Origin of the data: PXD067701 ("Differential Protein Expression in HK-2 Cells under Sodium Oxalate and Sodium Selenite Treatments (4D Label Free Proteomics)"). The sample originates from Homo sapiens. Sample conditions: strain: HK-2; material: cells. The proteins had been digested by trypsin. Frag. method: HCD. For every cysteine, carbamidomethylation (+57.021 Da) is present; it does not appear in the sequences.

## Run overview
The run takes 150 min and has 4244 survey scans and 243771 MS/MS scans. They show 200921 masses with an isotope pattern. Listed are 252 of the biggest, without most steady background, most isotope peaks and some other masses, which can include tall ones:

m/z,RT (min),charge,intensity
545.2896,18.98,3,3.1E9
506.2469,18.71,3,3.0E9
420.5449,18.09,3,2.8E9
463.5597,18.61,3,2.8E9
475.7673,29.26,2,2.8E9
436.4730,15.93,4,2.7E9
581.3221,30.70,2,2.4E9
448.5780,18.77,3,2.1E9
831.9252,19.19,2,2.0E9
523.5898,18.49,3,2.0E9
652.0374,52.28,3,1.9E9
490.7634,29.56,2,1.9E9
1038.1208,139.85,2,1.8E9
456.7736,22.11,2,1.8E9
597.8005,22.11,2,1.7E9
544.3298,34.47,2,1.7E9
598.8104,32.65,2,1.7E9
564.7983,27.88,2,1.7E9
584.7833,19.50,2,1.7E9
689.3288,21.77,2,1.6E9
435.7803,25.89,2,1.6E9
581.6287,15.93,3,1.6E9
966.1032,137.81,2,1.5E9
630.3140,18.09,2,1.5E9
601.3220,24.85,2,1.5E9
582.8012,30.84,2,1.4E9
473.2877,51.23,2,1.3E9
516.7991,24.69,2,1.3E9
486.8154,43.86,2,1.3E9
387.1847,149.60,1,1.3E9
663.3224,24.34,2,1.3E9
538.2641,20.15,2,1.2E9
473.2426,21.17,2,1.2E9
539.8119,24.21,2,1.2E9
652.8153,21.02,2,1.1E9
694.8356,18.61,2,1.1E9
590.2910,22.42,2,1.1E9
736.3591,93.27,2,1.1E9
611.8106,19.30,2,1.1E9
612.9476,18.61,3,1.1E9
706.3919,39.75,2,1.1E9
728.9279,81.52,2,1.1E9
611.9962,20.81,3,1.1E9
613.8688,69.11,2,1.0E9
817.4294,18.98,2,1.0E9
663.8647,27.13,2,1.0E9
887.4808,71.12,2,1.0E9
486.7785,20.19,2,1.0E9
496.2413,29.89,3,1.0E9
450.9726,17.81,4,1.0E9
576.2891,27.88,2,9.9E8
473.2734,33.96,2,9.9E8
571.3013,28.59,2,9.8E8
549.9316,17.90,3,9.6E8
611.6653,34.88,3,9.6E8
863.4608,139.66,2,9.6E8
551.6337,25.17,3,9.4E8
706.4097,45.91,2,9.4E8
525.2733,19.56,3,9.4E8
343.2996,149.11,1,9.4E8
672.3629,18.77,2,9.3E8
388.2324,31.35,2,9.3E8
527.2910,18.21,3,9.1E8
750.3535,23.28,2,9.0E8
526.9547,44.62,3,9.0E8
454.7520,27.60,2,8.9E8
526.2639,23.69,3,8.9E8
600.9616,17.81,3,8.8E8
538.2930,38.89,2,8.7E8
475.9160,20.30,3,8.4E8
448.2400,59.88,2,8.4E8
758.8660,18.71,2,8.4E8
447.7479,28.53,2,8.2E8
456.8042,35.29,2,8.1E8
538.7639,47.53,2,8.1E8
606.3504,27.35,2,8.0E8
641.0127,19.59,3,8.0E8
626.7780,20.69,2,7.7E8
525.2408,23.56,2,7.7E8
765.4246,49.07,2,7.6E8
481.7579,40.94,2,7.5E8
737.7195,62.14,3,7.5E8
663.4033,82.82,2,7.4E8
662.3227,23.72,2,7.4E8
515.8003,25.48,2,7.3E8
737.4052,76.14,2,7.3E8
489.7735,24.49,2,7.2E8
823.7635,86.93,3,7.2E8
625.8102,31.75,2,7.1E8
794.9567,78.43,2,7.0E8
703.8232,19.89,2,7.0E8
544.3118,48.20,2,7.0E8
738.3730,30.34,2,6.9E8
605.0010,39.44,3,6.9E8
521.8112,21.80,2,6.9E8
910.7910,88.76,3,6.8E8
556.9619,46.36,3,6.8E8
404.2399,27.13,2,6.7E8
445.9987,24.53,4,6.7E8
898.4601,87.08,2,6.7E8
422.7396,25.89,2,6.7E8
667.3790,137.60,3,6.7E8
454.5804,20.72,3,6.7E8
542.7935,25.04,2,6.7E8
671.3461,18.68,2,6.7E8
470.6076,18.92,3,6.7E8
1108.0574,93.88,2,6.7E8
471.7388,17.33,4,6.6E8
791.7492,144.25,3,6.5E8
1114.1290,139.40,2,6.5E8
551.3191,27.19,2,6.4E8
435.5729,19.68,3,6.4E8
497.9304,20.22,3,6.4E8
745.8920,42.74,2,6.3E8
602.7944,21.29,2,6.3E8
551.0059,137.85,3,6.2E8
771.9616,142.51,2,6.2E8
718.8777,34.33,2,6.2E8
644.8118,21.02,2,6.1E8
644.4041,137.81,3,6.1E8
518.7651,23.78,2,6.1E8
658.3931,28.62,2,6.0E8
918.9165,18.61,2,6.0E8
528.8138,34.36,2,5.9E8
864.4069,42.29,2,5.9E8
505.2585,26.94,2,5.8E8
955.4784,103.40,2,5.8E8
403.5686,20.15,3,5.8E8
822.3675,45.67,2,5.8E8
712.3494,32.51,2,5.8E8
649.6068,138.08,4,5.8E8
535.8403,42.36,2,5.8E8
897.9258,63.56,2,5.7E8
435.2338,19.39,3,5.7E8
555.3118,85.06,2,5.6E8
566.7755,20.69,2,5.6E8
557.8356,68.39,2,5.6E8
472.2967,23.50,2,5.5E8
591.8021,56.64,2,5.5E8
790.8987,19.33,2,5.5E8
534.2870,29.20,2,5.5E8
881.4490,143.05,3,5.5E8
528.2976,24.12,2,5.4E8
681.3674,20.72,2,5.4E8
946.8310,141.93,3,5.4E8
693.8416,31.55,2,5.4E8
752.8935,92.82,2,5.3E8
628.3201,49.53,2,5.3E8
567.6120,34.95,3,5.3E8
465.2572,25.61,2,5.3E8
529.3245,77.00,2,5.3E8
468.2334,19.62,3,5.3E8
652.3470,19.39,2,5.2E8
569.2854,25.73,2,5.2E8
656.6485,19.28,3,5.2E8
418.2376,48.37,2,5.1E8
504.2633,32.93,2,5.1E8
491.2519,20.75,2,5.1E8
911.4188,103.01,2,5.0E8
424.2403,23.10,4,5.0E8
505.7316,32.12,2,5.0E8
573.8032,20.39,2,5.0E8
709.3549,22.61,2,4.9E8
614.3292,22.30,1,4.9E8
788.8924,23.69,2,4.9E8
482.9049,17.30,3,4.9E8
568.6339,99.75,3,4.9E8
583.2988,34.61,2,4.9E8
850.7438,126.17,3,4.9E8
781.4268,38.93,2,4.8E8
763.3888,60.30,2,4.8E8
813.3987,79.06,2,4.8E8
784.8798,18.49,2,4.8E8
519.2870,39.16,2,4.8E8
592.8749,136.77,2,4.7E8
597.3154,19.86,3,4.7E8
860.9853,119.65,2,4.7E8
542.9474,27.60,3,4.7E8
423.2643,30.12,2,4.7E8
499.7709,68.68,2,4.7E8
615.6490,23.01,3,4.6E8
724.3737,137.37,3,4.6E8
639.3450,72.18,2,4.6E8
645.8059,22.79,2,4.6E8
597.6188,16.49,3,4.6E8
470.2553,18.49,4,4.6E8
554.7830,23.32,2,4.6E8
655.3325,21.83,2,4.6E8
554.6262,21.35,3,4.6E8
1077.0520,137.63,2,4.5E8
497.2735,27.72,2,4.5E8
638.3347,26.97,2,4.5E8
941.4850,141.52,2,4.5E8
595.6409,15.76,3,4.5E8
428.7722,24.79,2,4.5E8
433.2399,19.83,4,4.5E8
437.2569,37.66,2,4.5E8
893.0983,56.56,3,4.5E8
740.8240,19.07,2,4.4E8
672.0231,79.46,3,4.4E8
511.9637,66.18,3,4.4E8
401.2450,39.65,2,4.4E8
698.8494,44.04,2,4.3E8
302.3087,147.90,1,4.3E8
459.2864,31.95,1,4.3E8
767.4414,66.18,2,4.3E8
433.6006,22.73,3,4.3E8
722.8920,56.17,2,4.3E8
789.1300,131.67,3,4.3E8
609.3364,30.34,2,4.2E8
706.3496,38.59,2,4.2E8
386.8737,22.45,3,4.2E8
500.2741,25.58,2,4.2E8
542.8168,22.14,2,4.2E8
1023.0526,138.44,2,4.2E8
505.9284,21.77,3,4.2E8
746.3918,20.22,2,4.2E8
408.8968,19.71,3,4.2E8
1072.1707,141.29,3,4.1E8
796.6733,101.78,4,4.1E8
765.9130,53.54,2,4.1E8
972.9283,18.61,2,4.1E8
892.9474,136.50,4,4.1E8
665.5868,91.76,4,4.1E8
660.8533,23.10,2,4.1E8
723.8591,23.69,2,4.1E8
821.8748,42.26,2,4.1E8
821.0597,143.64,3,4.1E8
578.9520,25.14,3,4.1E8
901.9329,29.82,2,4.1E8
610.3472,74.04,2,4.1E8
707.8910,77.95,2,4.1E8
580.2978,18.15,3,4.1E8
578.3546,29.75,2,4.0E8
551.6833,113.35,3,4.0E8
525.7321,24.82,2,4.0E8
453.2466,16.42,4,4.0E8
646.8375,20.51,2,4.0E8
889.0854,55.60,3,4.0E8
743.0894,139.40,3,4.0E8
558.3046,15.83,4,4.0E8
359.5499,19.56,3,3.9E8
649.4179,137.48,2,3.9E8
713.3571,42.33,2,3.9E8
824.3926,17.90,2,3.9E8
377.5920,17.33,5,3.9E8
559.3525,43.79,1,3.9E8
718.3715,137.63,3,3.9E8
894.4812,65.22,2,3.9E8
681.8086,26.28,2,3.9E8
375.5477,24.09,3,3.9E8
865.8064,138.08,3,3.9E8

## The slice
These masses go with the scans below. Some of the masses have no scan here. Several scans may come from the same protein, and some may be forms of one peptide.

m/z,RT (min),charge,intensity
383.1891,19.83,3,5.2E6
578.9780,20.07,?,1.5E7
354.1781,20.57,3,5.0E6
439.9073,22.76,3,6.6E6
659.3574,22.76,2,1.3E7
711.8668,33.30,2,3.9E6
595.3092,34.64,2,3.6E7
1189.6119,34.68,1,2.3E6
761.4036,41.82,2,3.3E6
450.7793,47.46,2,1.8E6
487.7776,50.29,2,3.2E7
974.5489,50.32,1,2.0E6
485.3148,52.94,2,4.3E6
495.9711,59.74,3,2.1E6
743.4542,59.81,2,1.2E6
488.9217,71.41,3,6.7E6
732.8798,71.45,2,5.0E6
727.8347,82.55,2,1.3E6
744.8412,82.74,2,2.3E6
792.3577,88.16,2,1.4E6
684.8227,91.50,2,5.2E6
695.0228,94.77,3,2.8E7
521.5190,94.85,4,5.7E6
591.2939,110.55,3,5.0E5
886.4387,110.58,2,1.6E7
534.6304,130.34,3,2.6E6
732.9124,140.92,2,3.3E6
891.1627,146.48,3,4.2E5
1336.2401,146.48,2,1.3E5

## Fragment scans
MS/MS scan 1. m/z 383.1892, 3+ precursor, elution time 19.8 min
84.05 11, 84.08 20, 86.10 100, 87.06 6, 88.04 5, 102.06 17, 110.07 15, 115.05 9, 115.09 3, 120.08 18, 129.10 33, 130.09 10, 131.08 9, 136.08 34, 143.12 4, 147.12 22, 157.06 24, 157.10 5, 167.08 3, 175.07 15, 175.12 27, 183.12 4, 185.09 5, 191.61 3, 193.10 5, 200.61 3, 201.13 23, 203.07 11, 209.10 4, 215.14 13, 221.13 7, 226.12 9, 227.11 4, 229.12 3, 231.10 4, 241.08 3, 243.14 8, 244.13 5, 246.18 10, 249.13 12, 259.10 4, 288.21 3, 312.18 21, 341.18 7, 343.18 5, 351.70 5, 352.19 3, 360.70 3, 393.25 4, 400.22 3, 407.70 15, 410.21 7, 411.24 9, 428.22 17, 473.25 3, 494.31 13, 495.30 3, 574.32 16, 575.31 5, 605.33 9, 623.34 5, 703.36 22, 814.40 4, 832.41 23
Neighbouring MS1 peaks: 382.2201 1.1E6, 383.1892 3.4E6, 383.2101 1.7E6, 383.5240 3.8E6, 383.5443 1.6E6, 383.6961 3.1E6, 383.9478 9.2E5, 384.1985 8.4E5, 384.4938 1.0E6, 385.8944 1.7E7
Leading candidate: SDIEEYVHR 99%
Assignments: {"84.05": "imm E-H2O", "86.10": "imm L/I", "88.04": "imm D", "102.06": "imm E", "110.07": "imm H", "136.08": "imm Y", "175.07": "a2", "175.12": "y1", "201.13": "int. DI-CO", "203.07": "b2", "215.14": "int. IE-CO", "229.12": "int. DI", "231.10": "int. EE-CO", "241.08": "int. EE-H2O", "243.14": "int. IE", "259.10": "int. EE", "312.18": "y2", "343.18": "y5-H2O(2+)", "407.70": "y6-H2O(2+)", "473.25": "y7(2+)", "574.32": "y4", "703.36": "y5", "814.40": "y6-H2O", "832.41": "y6"}

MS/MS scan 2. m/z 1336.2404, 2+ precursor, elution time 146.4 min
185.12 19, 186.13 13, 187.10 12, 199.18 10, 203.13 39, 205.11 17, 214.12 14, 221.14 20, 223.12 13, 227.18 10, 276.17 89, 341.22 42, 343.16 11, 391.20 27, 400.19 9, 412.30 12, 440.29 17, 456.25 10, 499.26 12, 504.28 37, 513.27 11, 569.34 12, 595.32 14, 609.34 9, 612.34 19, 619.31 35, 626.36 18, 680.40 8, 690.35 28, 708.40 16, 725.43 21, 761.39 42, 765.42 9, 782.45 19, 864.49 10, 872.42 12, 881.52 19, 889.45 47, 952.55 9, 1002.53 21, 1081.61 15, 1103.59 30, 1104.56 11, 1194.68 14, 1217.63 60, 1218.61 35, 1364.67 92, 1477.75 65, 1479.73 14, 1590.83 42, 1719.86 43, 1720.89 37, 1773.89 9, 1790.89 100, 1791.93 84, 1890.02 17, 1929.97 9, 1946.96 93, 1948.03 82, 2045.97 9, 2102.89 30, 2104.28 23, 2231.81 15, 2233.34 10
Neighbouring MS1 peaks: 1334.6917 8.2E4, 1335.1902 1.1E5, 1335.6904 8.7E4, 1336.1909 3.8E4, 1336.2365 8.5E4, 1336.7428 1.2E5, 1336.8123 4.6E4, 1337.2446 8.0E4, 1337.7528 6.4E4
Leading candidate: LINVEGVGVAELLFNTIQAADIDTR 99%
Assignments: {"186.13": "int. NV-CO", "199.18": "a2", "214.12": "int. NV", "227.18": "b2", "276.17": "y2", "341.22": "b3", "391.20": "y3", "400.19": "int. NVEG", "412.30": "a4", "440.29": "b4", "456.25": "int. INVE", "504.28": "y4", "569.34": "b5", "609.34": "b6-NH3", "619.31": "y5", "626.36": "b6", "690.35": "y6", "708.40": "b7-NH3", "725.43": "b7", "761.39": "y7", "765.42": "b8-NH3", "782.45": "b8", "864.49": "b9-NH3", "872.42": "y8-NH3", "881.52": "b9", "889.45": "y8", "952.55": "b10", "1002.53": "y9", "1081.61": "b11", "1103.59": "y10", "1194.68": "b12", "1217.63": "y11", "1364.67": "y12", "1477.75": "y13", "1773.89": "y16-NH3", "1890.02": "y17"}

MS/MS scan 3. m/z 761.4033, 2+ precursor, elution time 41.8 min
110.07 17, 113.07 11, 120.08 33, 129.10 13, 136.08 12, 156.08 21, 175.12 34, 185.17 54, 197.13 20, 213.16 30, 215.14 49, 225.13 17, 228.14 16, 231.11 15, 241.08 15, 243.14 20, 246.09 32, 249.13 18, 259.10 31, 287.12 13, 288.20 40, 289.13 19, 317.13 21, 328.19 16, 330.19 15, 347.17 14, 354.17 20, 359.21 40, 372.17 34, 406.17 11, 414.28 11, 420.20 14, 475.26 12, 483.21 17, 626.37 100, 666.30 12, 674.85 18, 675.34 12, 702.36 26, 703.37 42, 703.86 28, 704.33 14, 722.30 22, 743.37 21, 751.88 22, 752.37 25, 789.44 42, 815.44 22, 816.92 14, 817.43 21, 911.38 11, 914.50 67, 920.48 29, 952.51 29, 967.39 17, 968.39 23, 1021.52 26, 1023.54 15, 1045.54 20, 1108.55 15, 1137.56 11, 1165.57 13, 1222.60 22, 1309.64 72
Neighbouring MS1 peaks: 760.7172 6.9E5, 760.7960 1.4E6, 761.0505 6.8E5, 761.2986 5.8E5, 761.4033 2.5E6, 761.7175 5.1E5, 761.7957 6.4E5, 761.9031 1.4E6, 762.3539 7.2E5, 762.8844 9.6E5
Leading candidate: VLSGGSTMYPGLPSR 99%
Assignments: {"136.08": "imm Y", "175.12": "y1", "185.17": "a2", "213.16": "b2", "359.21": "y3", "626.37": "y6", "789.44": "y7", "920.48": "y8", "1021.52": "y9", "1108.55": "y10", "1165.57": "y11", "1222.60": "y12", "1309.64": "y13"}

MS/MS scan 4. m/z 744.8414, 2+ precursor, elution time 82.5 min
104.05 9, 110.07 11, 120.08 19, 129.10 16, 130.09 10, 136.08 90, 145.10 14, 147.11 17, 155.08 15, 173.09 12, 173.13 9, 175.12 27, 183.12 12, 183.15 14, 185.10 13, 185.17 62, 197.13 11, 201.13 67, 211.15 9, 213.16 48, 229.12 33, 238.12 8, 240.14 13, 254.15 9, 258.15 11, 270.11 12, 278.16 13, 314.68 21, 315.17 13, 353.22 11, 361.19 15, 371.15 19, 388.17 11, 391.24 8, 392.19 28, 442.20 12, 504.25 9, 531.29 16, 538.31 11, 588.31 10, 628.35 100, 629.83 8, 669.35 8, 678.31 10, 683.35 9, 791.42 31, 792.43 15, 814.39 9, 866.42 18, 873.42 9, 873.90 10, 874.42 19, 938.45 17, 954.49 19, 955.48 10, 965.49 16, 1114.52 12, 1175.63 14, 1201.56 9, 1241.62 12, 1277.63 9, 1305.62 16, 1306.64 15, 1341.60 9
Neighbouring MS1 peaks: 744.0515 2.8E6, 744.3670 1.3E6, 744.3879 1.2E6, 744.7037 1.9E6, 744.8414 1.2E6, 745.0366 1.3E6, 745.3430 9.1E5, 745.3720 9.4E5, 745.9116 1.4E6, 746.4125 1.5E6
Leading candidate: ATDSCGDLMFLMK 99%
Assignments: {"104.05": "imm M", "120.08": "imm F", "129.10": "y1-H2O", "130.09": "y1-NH3", "145.10": "a2", "147.11": "y1", "155.08": "b2-H2O", "173.09": "b2", "270.11": "b3-H2O", "278.16": "y2", "391.24": "y3", "538.31": "y4", "669.35": "y5", "954.49": "y8", "1114.52": "y9", "1201.56": "y10"}

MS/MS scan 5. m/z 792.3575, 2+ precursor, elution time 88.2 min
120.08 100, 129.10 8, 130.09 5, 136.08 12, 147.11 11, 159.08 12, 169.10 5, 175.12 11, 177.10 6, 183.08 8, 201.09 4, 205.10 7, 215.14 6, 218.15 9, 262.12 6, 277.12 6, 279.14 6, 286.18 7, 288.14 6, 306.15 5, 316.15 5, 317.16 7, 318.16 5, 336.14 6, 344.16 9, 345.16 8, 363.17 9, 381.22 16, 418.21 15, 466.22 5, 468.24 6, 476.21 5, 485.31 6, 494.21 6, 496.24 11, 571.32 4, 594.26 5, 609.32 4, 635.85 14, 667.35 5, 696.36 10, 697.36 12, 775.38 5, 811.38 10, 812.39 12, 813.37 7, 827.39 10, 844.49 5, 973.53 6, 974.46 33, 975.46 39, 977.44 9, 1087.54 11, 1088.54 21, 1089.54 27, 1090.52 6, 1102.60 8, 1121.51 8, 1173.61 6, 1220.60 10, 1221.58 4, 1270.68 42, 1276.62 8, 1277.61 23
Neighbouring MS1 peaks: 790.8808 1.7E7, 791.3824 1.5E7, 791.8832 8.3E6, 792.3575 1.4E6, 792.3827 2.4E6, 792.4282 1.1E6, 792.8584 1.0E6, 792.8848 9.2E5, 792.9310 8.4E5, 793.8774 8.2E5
Leading candidate: EGFEFFCAQSFSK 85%
Assignments: {"120.08": "imm F", "129.10": "y1-H2O", "130.09": "y1-NH3", "147.11": "y1", "159.08": "a2", "306.15": "a3", "345.16": "int. QSF-H2O", "363.17": "int. QSF", "381.22": "y3", "468.24": "y4", "667.35": "y6", "827.39": "y7", "974.46": "y8", "975.46": "y8 isotope", "1121.51": "y9"}

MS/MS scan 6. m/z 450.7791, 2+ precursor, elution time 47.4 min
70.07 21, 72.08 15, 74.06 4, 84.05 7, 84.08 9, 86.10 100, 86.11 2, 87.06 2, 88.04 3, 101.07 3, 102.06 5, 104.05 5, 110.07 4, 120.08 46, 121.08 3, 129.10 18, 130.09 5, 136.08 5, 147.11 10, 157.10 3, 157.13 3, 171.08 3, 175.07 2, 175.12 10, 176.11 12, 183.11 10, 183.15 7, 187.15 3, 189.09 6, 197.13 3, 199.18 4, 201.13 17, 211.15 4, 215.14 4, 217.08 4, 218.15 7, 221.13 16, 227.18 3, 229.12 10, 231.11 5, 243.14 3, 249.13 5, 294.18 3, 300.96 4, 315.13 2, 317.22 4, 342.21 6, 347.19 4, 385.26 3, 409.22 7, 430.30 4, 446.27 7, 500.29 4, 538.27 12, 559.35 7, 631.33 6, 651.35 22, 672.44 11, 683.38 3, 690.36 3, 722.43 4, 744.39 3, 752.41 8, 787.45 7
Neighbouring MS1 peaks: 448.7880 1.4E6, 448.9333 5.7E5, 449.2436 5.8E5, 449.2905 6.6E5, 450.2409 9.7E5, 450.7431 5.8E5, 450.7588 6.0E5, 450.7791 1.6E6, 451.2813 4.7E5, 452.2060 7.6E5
Leading candidate: LDLLVEAK 99%
Assignments: {"72.08": "imm V", "84.05": "imm E-H2O", "84.08": "imm K-NH3", "86.10": "imm L/I", "88.04": "imm D", "102.06": "imm E", "129.10": "y1-H2O", "130.09": "y1-NH3", "147.11": "y1", "201.13": "a2", "218.15": "y2", "229.12": "b2", "342.21": "b3", "347.19": "y3", "446.27": "y4", "559.35": "y5", "672.44": "y6", "683.38": "b6", "787.45": "y7"}

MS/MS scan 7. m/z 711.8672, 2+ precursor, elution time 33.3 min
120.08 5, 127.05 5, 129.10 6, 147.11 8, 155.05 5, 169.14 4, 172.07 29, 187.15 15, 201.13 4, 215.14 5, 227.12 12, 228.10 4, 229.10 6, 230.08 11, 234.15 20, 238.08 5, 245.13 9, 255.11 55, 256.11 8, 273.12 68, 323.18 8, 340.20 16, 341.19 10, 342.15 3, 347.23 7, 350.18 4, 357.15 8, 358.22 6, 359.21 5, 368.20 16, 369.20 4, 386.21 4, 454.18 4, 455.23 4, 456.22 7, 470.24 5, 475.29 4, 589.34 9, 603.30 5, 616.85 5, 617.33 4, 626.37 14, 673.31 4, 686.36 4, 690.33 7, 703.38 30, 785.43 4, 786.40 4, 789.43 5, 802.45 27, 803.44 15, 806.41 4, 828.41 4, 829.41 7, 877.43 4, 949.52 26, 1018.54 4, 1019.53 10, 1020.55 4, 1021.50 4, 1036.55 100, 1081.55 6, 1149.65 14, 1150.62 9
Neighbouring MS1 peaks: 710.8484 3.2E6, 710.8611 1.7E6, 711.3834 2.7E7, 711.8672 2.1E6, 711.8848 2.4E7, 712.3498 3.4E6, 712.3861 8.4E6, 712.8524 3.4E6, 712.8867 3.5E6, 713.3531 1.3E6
Compared with scan 3, this peptide measures about 99.07 Da lighter. The peaks in common include that scan's y3, y6, y7 and y9.
Leading candidate: LSGGSTMYPGLPSR 55%
Assignments: {"245.13": "y2-NH3", "341.19": "y3-H2O", "359.21": "y3", "386.21": "y7-H2O(2+)", "603.30": "y12-NH3(2+)", "626.37": "y6", "789.43": "y7", "1021.50": "y9"}

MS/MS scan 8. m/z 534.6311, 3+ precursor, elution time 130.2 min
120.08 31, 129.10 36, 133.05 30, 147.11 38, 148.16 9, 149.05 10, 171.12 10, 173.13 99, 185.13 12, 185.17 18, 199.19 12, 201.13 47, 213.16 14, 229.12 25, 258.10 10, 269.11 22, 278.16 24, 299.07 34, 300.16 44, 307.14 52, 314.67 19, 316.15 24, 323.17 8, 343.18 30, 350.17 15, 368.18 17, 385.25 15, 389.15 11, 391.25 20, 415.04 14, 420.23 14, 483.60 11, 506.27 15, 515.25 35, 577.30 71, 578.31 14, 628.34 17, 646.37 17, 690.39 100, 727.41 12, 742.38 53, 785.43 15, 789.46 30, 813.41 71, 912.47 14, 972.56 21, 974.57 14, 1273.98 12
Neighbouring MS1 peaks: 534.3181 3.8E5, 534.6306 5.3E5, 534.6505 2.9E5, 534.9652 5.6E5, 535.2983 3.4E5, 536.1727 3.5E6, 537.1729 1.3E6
Leading candidate: HMVFLGGAVLADIMK 99%
Assignments: {"120.08": "imm F", "129.10": "y1-H2O", "147.11": "y1", "185.13": "int. LA", "185.17": "int. VL-CO", "201.13": "int. DI-CO", "213.16": "int. VL", "229.12": "int. DI", "269.11": "b2", "278.16": "y2", "300.16": "int. LAD", "314.67": "b5(2+)", "343.18": "b6(2+)", "350.17": "b3-H2O", "368.18": "b3", "391.25": "y3", "506.27": "y4", "515.25": "b4", "577.30": "y5", "628.34": "b5", "690.39": "y6", "742.38": "b7", "785.43": "a8", "789.46": "y7", "813.41": "b8"}

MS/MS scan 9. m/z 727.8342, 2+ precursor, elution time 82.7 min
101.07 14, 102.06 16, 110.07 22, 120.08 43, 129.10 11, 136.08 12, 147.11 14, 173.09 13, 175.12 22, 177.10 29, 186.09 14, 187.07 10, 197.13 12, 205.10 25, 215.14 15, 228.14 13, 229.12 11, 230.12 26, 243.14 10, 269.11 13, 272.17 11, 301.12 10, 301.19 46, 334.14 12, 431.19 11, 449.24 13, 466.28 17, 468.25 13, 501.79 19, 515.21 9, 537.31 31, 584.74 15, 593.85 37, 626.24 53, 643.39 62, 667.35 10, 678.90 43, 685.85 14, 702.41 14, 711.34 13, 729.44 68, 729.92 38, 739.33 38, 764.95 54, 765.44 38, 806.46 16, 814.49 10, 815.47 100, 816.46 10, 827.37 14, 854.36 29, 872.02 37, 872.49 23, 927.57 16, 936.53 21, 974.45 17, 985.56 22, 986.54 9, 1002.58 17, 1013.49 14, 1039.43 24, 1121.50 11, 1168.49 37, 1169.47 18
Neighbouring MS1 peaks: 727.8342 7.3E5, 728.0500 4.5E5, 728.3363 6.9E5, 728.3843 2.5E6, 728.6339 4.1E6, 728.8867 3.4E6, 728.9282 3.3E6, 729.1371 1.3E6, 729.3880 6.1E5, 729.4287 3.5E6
Compared with scan 5, the neutral mass is about 129.05 Da lighter. The peaks in common include scan 5's y1, y4, y6, y7, y8 and y9.
Leading candidate: GFEFFCAQSFSK 90%
Assignments: {"101.07": "imm Q", "102.06": "imm E", "120.08": "imm F", "129.10": "y1-H2O", "147.11": "y1", "177.10": "a2", "205.10": "b2", "334.14": "b3", "468.25": "y4", "667.35": "y6", "827.37": "y7", "974.45": "y8", "1121.50": "y9"}

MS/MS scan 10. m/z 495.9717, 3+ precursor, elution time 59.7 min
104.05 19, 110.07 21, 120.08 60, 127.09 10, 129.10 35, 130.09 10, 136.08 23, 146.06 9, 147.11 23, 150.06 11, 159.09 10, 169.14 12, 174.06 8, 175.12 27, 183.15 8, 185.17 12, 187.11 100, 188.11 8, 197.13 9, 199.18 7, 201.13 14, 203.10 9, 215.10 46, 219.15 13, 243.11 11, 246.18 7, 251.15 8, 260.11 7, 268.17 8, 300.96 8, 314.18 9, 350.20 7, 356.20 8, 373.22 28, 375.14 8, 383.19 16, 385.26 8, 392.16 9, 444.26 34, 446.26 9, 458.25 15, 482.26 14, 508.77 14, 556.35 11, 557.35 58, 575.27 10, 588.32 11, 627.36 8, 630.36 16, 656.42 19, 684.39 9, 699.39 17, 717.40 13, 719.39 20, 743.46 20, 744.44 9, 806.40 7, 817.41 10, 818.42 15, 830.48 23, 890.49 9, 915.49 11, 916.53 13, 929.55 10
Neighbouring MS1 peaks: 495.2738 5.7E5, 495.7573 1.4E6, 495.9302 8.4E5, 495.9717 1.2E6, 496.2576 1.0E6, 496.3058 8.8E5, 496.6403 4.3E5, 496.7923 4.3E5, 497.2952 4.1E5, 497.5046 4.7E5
Leading candidate: KQYPISLVLAPTR 99%
Assignments: {"136.08": "imm Y", "175.12": "y1", "187.11": "y3(2+)", "350.20": "b6-H2O(2+)", "356.20": "y3-NH3", "373.22": "y3", "385.26": "y7(2+)", "444.26": "y4", "557.35": "y5", "630.36": "b5", "656.42": "y6", "699.39": "b6-H2O", "717.40": "b6", "830.48": "b7", "929.55": "b8"}

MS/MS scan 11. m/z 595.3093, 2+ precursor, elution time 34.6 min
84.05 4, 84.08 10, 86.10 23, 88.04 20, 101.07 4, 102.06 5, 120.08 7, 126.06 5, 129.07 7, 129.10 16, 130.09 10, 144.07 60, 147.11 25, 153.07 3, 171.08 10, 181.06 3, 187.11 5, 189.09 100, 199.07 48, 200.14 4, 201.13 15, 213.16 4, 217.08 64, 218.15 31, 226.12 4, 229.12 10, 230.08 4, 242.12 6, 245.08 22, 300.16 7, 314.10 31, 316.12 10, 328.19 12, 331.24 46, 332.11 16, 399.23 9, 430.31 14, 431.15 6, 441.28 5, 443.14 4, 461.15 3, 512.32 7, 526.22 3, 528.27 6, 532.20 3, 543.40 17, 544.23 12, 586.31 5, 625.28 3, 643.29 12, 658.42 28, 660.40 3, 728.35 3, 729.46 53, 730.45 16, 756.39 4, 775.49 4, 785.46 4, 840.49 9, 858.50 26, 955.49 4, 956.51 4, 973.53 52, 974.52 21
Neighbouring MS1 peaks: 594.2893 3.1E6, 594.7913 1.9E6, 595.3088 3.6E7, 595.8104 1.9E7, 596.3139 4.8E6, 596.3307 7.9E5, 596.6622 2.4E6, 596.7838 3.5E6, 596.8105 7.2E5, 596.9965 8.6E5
Leading candidate: DTDEADLVLAK 99%
Assignments: {"84.05": "imm E-H2O", "84.08": "imm K-NH3", "86.10": "imm L/I", "88.04": "a1", "102.06": "imm E", "129.10": "y1-H2O", "130.09": "y1-NH3", "147.11": "y1", "189.09": "a2", "199.07": "b2-H2O", "200.14": "y2-H2O", "201.13": "y2-NH3", "213.16": "int. LV", "217.08": "b2", "218.15": "y2", "229.12": "int. DL", "245.08": "int. DE", "300.16": "int. ADL", "314.10": "b3-H2O", "316.12": "int. DEA", "328.19": "int. DLV", "331.24": "y3", "332.11": "b3", "399.23": "int. ADLV", "430.31": "y4", "431.15": "int. DEAD", "443.14": "b4-H2O", "461.15": "b4", "532.20": "b5", "543.40": "y5", "586.31": "p-H2O(2+)", "658.42": "y6", "729.46": "y7", "840.49": "y8-H2O", "858.50": "y8", "956.51": "y9-NH3", "973.53": "y9"}

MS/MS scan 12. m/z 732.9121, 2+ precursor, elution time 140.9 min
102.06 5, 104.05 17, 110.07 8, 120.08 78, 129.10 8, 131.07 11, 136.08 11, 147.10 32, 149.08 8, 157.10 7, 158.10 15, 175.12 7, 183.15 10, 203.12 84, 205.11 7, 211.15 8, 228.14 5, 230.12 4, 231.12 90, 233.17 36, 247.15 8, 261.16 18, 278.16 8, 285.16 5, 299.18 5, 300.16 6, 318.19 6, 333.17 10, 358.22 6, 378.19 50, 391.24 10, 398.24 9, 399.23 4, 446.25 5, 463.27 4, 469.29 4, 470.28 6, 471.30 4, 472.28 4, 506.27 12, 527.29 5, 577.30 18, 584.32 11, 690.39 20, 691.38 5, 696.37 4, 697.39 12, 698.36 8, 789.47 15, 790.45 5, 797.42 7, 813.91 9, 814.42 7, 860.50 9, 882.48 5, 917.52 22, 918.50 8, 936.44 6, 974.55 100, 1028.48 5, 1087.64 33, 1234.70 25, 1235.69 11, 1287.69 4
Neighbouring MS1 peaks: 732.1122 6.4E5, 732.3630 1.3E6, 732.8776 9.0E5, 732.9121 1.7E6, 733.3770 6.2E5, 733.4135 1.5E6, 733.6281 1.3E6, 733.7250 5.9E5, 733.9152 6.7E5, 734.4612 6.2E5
Relative to scan 8, the neutral mass is about 137.06 Da lighter. Shared peaks include scan 8's y2, y3, y4, y5, y6 and y7. Moved by the same mass: that scan's b3 to 231.12 (b2 here), b4 to 378.19 (b3 here).
Leading candidate: MVFLGGAVLADIMK 99%
Assignments: {"104.05": "imm M", "120.08": "imm F", "129.10": "y1-H2O", "203.12": "a2", "228.14": "int. LGG", "231.12": "b2", "233.17": "int. FL-CO", "247.15": "int. VF", "261.16": "int. FL", "278.16": "y2", "285.16": "int. GGAV", "300.16": "int. LAD", "318.19": "int. FLG", "378.19": "b3", "391.24": "y3", "506.27": "y4", "577.30": "y5", "690.39": "y6", "789.47": "y7", "860.50": "y8", "917.52": "y9", "974.55": "y10", "1087.64": "y11", "1234.70": "y12"}

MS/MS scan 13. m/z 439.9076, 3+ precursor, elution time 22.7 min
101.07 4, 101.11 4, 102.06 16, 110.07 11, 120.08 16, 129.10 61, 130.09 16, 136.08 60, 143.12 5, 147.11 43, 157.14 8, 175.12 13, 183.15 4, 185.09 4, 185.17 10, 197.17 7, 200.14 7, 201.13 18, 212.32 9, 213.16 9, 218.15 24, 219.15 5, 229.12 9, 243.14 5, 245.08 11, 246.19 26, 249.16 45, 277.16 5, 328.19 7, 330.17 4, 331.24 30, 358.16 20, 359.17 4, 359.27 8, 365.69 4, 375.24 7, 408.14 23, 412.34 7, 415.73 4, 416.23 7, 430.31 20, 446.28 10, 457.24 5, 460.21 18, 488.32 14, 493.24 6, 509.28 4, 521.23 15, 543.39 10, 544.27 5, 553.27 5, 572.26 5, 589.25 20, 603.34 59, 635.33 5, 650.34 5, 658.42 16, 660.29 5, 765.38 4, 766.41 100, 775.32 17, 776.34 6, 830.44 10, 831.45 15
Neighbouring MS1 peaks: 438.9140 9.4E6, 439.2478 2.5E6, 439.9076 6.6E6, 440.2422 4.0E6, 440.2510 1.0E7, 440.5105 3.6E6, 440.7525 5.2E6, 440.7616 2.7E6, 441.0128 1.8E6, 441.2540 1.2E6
Compared with scan 11, the neutral mass is about 128.10 Da heavier. The peaks in common include scan 11's y1, y2, y3, y4, y5 and y6. Moved by the same mass: that scan's b3 to 460.21 (b4 here), b4 to 589.25 (b5 here), b5 to 660.29 (b6 here).
Leading candidate: KDTDEADLVLAK 99%
Assignments: {"101.11": "a1", "102.06": "imm E", "129.10": "y1-H2O", "130.09": "y1-NH3", "147.11": "y1", "200.14": "y2-H2O", "201.13": "y2-NH3", "218.15": "y2", "328.19": "int. DLV", "331.24": "y3", "430.31": "y4", "460.21": "b4", "543.39": "y5", "589.25": "b5", "658.42": "y6", "660.29": "b6", "775.32": "b7"}

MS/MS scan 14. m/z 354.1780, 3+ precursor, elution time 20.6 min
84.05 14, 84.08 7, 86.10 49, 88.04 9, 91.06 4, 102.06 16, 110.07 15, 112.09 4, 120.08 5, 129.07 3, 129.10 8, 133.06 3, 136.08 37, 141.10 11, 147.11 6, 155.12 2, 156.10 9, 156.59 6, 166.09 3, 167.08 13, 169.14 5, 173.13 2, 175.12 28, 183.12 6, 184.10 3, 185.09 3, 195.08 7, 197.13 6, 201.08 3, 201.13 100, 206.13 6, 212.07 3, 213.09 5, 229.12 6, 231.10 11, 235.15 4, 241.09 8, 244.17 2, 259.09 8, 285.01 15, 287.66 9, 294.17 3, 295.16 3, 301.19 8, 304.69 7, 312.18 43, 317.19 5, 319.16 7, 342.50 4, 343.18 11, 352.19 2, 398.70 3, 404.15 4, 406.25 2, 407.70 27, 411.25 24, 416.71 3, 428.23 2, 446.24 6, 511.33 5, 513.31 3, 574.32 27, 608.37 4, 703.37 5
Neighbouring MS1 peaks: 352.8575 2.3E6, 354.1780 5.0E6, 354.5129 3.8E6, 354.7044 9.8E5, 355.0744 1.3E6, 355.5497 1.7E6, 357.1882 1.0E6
Against scan 1, the neutral mass is about 87.03 Da lighter. Shared peaks include scan 1's y1, y2, y4 and y5.
Leading candidate: DIEEYVHR 98%
Assignments: {"84.05": "imm E-H2O", "86.10": "imm L/I", "88.04": "a1", "102.06": "imm E", "110.07": "imm H", "112.09": "imm R-NH3", "136.08": "imm Y", "156.59": "y2(2+)", "175.12": "y1", "201.13": "a2", "206.13": "y3(2+)", "229.12": "b2", "231.10": "int. EE-CO", "241.09": "int. EE-H2O", "259.09": "int. EE", "287.66": "y4(2+)", "294.17": "y2-H2O", "295.16": "y2-NH3", "312.18": "y2", "343.18": "y5-H2O(2+)", "352.19": "y5(2+)", "407.70": "y6-H2O(2+)", "411.25": "y3", "416.71": "y6(2+)", "574.32": "y4", "703.37": "y5"}

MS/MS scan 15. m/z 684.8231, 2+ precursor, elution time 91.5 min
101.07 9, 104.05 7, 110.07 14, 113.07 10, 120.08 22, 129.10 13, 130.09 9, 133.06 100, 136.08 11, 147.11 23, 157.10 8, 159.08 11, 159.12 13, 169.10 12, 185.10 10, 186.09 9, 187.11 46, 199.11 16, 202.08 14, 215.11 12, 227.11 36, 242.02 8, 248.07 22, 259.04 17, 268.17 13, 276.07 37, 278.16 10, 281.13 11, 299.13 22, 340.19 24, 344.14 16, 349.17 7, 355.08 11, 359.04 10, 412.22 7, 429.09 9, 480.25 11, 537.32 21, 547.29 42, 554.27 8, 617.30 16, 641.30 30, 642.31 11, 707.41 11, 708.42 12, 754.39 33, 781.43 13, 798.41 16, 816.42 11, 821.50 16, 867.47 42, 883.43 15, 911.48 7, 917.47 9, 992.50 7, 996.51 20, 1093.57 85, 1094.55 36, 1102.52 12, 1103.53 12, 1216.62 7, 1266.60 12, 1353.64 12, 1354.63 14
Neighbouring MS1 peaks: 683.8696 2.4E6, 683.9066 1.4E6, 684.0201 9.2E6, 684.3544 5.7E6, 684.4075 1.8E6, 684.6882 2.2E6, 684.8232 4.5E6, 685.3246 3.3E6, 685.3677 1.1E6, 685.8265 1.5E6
Leading candidate: DCPELISEFMK 99%
Assignments: {"104.05": "imm M", "120.08": "imm F", "129.10": "y1-H2O", "130.09": "y1-NH3", "147.11": "y1", "248.07": "a2", "276.07": "b2", "278.16": "y2", "340.19": "int. PEL", "547.29": "y9(2+)", "554.27": "y4", "641.30": "y5", "754.39": "y6", "867.47": "y7", "996.51": "y8", "1093.57": "y9"}

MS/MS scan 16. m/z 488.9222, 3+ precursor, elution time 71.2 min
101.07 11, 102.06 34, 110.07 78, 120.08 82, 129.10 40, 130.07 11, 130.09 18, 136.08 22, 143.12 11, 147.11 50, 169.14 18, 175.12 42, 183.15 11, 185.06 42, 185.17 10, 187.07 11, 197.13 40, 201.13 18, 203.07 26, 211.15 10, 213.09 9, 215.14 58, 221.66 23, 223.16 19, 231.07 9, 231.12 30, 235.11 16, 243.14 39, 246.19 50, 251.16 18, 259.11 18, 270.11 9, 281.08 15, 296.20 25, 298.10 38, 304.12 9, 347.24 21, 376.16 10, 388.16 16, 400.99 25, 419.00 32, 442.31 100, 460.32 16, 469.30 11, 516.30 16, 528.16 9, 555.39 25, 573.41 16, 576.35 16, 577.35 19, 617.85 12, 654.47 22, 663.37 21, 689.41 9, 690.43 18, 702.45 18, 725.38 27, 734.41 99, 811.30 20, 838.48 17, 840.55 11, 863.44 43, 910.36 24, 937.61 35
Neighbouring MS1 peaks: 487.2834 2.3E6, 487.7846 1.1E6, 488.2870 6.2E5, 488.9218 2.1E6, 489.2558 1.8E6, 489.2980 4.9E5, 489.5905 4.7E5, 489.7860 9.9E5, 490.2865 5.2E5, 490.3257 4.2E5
Leading candidate: DDCHPWVLPVVK 99%
Assignments: {"110.07": "imm H", "129.10": "y1-H2O", "130.09": "y1-NH3", "147.11": "y1", "203.07": "a2", "221.66": "y4(2+)", "231.07": "b2", "246.19": "y2", "296.20": "int. PVV", "442.31": "y4", "469.30": "y8(2+)", "528.16": "b4", "555.39": "y5", "617.85": "y10(2+)", "654.47": "y6", "811.30": "b6", "840.55": "y7", "910.36": "b7", "937.61": "y8"}

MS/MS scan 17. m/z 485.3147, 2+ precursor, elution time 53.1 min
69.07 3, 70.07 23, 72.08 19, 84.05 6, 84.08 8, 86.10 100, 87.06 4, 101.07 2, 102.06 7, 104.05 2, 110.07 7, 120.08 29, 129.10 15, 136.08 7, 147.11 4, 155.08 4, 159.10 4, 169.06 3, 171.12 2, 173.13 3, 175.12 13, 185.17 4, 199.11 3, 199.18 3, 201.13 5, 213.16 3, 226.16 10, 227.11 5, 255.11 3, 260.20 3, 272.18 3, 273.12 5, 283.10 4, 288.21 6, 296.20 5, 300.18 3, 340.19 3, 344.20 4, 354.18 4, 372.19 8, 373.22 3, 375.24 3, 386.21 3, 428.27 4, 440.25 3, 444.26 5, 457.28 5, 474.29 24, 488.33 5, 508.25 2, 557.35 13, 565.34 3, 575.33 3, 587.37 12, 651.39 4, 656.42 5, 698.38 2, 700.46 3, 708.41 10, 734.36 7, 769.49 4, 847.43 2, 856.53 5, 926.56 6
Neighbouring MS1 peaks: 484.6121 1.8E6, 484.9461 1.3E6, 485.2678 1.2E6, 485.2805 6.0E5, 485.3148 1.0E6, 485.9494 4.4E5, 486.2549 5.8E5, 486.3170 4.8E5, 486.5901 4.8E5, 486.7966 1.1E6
Relative to scan 10, this peptide measures about 516.28 Da lighter. Shared peaks include that scan's y1, y3, y4, y5 and y6.
Leading candidate: ISLVLAPTR 95%
Assignments: {"70.07": "imm P", "72.08": "imm V", "86.10": "imm L/I", "171.12": "int. PT-CO", "173.13": "a2", "175.12": "y1", "185.17": "int. LV-CO", "199.11": "int. PT", "201.13": "b2", "213.16": "int. LV", "296.20": "b3-H2O", "373.22": "y3", "444.26": "y4", "557.35": "y5", "656.42": "y6", "856.53": "y8"}

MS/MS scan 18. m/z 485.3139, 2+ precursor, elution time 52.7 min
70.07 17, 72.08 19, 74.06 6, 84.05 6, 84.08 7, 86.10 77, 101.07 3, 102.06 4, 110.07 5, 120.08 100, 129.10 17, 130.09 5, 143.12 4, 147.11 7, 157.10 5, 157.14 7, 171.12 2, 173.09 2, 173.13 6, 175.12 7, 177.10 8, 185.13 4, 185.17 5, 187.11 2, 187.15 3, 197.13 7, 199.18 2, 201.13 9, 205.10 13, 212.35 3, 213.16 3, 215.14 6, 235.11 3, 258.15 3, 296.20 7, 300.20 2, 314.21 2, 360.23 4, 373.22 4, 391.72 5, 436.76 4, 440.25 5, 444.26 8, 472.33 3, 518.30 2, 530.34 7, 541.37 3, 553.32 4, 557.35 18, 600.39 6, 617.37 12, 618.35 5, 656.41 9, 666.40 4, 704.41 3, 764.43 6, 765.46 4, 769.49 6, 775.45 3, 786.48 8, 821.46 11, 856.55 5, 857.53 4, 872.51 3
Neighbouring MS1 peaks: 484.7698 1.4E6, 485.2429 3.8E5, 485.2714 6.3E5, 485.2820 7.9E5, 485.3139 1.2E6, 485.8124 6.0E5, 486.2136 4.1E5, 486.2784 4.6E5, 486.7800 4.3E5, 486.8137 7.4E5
The same precursor as scan 17 and at about the same time. The peaks in common include scan 17's b2, y1, y3, y4, y5 and y6.
Leading candidate: ISLVLAPTR 99%
Assignments: {"70.07": "imm P", "72.08": "imm V", "74.06": "imm T", "86.10": "imm L/I", "173.13": "a2", "175.12": "y1", "201.13": "b2", "296.20": "b3-H2O", "314.21": "b3", "373.22": "y3", "444.26": "y4", "557.35": "y5", "656.41": "y6", "769.49": "y7"}

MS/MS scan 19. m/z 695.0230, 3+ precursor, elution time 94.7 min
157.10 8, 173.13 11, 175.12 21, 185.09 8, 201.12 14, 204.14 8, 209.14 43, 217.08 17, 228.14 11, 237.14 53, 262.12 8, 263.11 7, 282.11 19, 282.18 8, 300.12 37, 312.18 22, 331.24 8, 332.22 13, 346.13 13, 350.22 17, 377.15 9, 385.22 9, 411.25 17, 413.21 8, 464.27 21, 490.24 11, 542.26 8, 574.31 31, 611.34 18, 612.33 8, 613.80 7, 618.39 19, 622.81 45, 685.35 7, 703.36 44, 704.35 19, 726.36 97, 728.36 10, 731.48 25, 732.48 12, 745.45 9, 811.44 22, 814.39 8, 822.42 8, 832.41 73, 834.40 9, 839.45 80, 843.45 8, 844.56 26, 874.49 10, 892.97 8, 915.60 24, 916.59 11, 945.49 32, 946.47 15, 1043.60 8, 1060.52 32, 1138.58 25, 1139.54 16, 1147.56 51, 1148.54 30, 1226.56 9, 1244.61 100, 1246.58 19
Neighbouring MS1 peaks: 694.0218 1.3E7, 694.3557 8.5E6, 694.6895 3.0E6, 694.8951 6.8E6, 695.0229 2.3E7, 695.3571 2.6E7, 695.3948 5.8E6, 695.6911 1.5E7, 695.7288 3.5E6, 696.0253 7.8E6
Against scan 1, this peptide measures about 935.50 Da heavier. Shared peaks include scan 1's y1, y2, y4, y5 and y6. Shifted by that mass: that scan's b2 to 1138.58 (b10 here).
Leading candidate: HVINFDLPSDIEEYVHR 99%
Assignments: {"157.10": "int. PS-CO", "175.12": "y1", "185.09": "int. PS", "209.14": "a2", "228.14": "int. IN", "237.14": "b2", "262.12": "int. NF", "263.11": "int. FD", "282.11": "int. PSD-H2O", "300.12": "int. PSD", "312.18": "y2", "332.22": "b3-H2O", "350.22": "b3", "377.15": "int. NFD", "411.25": "y3", "413.21": "int. DLPS", "464.27": "b4", "490.24": "int. INFD", "542.26": "int. PSDIE", "574.31": "y4", "611.34": "b5", "613.80": "y10-H2O(2+)", "622.81": "y10(2+)", "685.35": "y5-H2O", "703.36": "y5", "726.36": "b6", "814.39": "y6-H2O", "822.42": "b7-NH3", "832.41": "y6", "839.45": "b7", "945.49": "y7", "946.47": "b16-NH3(2+)", "1060.52": "y8", "1138.58": "b10", "1147.56": "y9", "1244.61": "y10"}
Further peaks fit a co-eluting peptide: TDEQALLSSILAK, 2+, precursor 694.90. Ions: b2 217.08, y3 331.24, b3 346.13, y6 618.39, y8 844.56, y9 915.60

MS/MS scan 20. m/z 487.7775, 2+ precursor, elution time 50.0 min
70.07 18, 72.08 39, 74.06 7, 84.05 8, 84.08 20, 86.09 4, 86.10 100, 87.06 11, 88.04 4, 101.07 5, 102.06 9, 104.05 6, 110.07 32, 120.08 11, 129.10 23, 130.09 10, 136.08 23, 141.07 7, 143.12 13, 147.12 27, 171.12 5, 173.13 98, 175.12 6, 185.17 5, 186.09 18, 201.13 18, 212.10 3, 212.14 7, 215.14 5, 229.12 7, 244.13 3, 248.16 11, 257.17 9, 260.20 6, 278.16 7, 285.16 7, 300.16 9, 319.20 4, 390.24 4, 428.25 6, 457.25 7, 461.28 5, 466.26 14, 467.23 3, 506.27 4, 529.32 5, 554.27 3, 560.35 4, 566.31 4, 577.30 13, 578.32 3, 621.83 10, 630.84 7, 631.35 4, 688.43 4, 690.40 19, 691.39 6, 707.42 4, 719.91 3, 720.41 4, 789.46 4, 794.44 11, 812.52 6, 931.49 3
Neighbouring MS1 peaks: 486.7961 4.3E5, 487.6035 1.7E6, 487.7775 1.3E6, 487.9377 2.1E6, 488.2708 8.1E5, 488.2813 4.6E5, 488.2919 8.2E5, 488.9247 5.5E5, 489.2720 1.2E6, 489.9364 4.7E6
Compared with scan 12, this peptide measures about 490.27 Da lighter. Shared peaks include scan 12's y2, y4, y6 and y7.
Leading candidate: GGAVLADIMK 99%
Assignments: {"72.08": "imm V", "84.08": "imm K-NH3", "86.10": "imm L/I", "87.06": "a2", "88.04": "imm D", "104.05": "imm M", "129.10": "y1-H2O", "130.09": "y1-NH3", "147.12": "y1", "186.09": "b3", "257.17": "a4", "278.16": "y2", "285.16": "b4", "300.16": "int. LAD", "506.27": "y4", "690.40": "y6", "789.46": "y7"}

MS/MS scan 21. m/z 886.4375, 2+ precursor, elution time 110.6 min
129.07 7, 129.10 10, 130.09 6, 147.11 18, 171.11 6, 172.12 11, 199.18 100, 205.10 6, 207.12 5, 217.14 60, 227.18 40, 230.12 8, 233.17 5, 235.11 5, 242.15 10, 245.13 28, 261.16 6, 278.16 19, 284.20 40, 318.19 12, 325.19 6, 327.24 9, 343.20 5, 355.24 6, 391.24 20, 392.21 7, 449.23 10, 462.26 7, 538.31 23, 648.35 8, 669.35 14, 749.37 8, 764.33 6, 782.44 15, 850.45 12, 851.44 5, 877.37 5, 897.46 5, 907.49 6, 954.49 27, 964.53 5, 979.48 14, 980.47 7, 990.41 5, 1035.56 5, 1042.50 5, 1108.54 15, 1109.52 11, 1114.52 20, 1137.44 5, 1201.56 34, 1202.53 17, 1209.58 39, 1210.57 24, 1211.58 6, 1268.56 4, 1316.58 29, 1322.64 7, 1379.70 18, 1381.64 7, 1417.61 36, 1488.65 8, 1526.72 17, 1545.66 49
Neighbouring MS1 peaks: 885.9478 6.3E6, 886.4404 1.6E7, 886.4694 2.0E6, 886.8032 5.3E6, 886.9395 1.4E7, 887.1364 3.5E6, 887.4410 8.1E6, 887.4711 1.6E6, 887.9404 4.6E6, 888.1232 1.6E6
Compared with scan 4, the neutral mass is about 283.19 Da heavier. Shared peaks include that scan's y1, y2, y3, y4, y5, y8, y9 and y10.
Leading candidate: IIGATDSCGDLMFLMK 99%
Assignments: {"129.07": "int. GA", "129.10": "y1-H2O", "130.09": "y1-NH3", "147.11": "y1", "171.11": "int. IG", "199.18": "a2", "217.14": "int. LM-CO", "227.18": "b2", "230.12": "int. GAT", "242.15": "int. IGA", "245.13": "int. LM", "261.16": "int. FL", "278.16": "y2", "284.20": "b3", "327.24": "a4", "343.20": "int. IGAT", "355.24": "b4", "391.24": "y3", "538.31": "y4", "669.35": "y5", "764.33": "y14-H2O(2+)", "782.44": "y6", "897.46": "y7", "954.49": "y8", "990.41": "b10", "1114.52": "y9", "1201.56": "y10", "1316.58": "y11", "1381.64": "b13", "1417.61": "y12", "1488.65": "y13", "1545.66": "y14"}

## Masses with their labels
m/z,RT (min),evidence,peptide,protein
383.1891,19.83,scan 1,SDIEEYVHR,DDX3X (or a close relative)
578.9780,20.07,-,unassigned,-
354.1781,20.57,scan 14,DIEEYVHR,DDX3X (or a close relative)
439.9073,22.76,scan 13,KDTDEADLVLAK,CBX5
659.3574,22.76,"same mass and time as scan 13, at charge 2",KDTDEADLVLAK,CBX5
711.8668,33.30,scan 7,LSGGSTMYPGLPSR (uncertain),"ACTR2, if the peptide is right"
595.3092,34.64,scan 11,DTDEADLVLAK,CBX5
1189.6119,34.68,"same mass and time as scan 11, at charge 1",DTDEADLVLAK,CBX5
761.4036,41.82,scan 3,VLSGGSTMYPGLPSR,ACTR2
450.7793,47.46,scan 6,LDLLVEAK,DDX3X (or a close relative)
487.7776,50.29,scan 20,GGAVLADIMK,ACTR2
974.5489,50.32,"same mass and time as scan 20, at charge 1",GGAVLADIMK,ACTR2
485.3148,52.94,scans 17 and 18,ISLVLAPTR,DDX3X (or a close relative)
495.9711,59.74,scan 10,KQYPISLVLAPTR,DDX3X (or a close relative)
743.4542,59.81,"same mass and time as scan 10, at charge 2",KQYPISLVLAPTR,DDX3X (or a close relative)
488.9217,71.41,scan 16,DDCHPWVLPVVK,GOT1
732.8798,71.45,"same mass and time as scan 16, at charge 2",DDCHPWVLPVVK,GOT1
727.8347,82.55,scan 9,GFEFFCAQSFSK,GOT1
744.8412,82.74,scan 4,ATDSCGDLMFLMK,CBX5
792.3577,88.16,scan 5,EGFEFFCAQSFSK,GOT1
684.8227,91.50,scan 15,DCPELISEFMK,CBX5
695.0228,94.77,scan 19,HVINFDLPSDIEEYVHR,DDX3X (or a close relative)
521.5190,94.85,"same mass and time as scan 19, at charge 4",HVINFDLPSDIEEYVHR,DDX3X (or a close relative)
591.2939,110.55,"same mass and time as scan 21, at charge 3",IIGATDSCGDLMFLMK,CBX5
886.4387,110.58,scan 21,IIGATDSCGDLMFLMK,CBX5
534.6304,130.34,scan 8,HMVFLGGAVLADIMK,ACTR2
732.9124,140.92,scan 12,MVFLGGAVLADIMK,ACTR2
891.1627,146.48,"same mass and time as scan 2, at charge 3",LINVEGVGVAELLFNTIQAADIDTR,ACTR2
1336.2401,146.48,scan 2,LINVEGVGVAELLFNTIQAADIDTR,ACTR2

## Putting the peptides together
- Scans 1, 6, 10, 14, 17, 18 and 19: 6 peptides of ATP-dependent RNA helicase DDX3X (DDX3X, O00571). These scans cover residues 264-276, 512-528 and 557-564 of its 662 residues. Each could also come from a close relative.
- Scans 2, 3, 8, 12 and 20: 5 peptides of Actin-related protein 2 (ACTR2, P61160). These scans cover residues 270-294, 302-316 and 352-366 of its 394 residues. Scan 7 may belong here too.
- Scans 4, 11, 13, 15 and 21: 5 peptides of Chromobox protein homolog 5 (CBX5, P45973). These scans cover residues 58-68, 126-141 and 143-154 of its 191 residues.
- Scans 5, 9 and 16: 3 peptides of Aspartate aminotransferase, cytoplasmic (GOT1, P17174). These scans cover residues 44-55 and 247-259 of its 413 residues.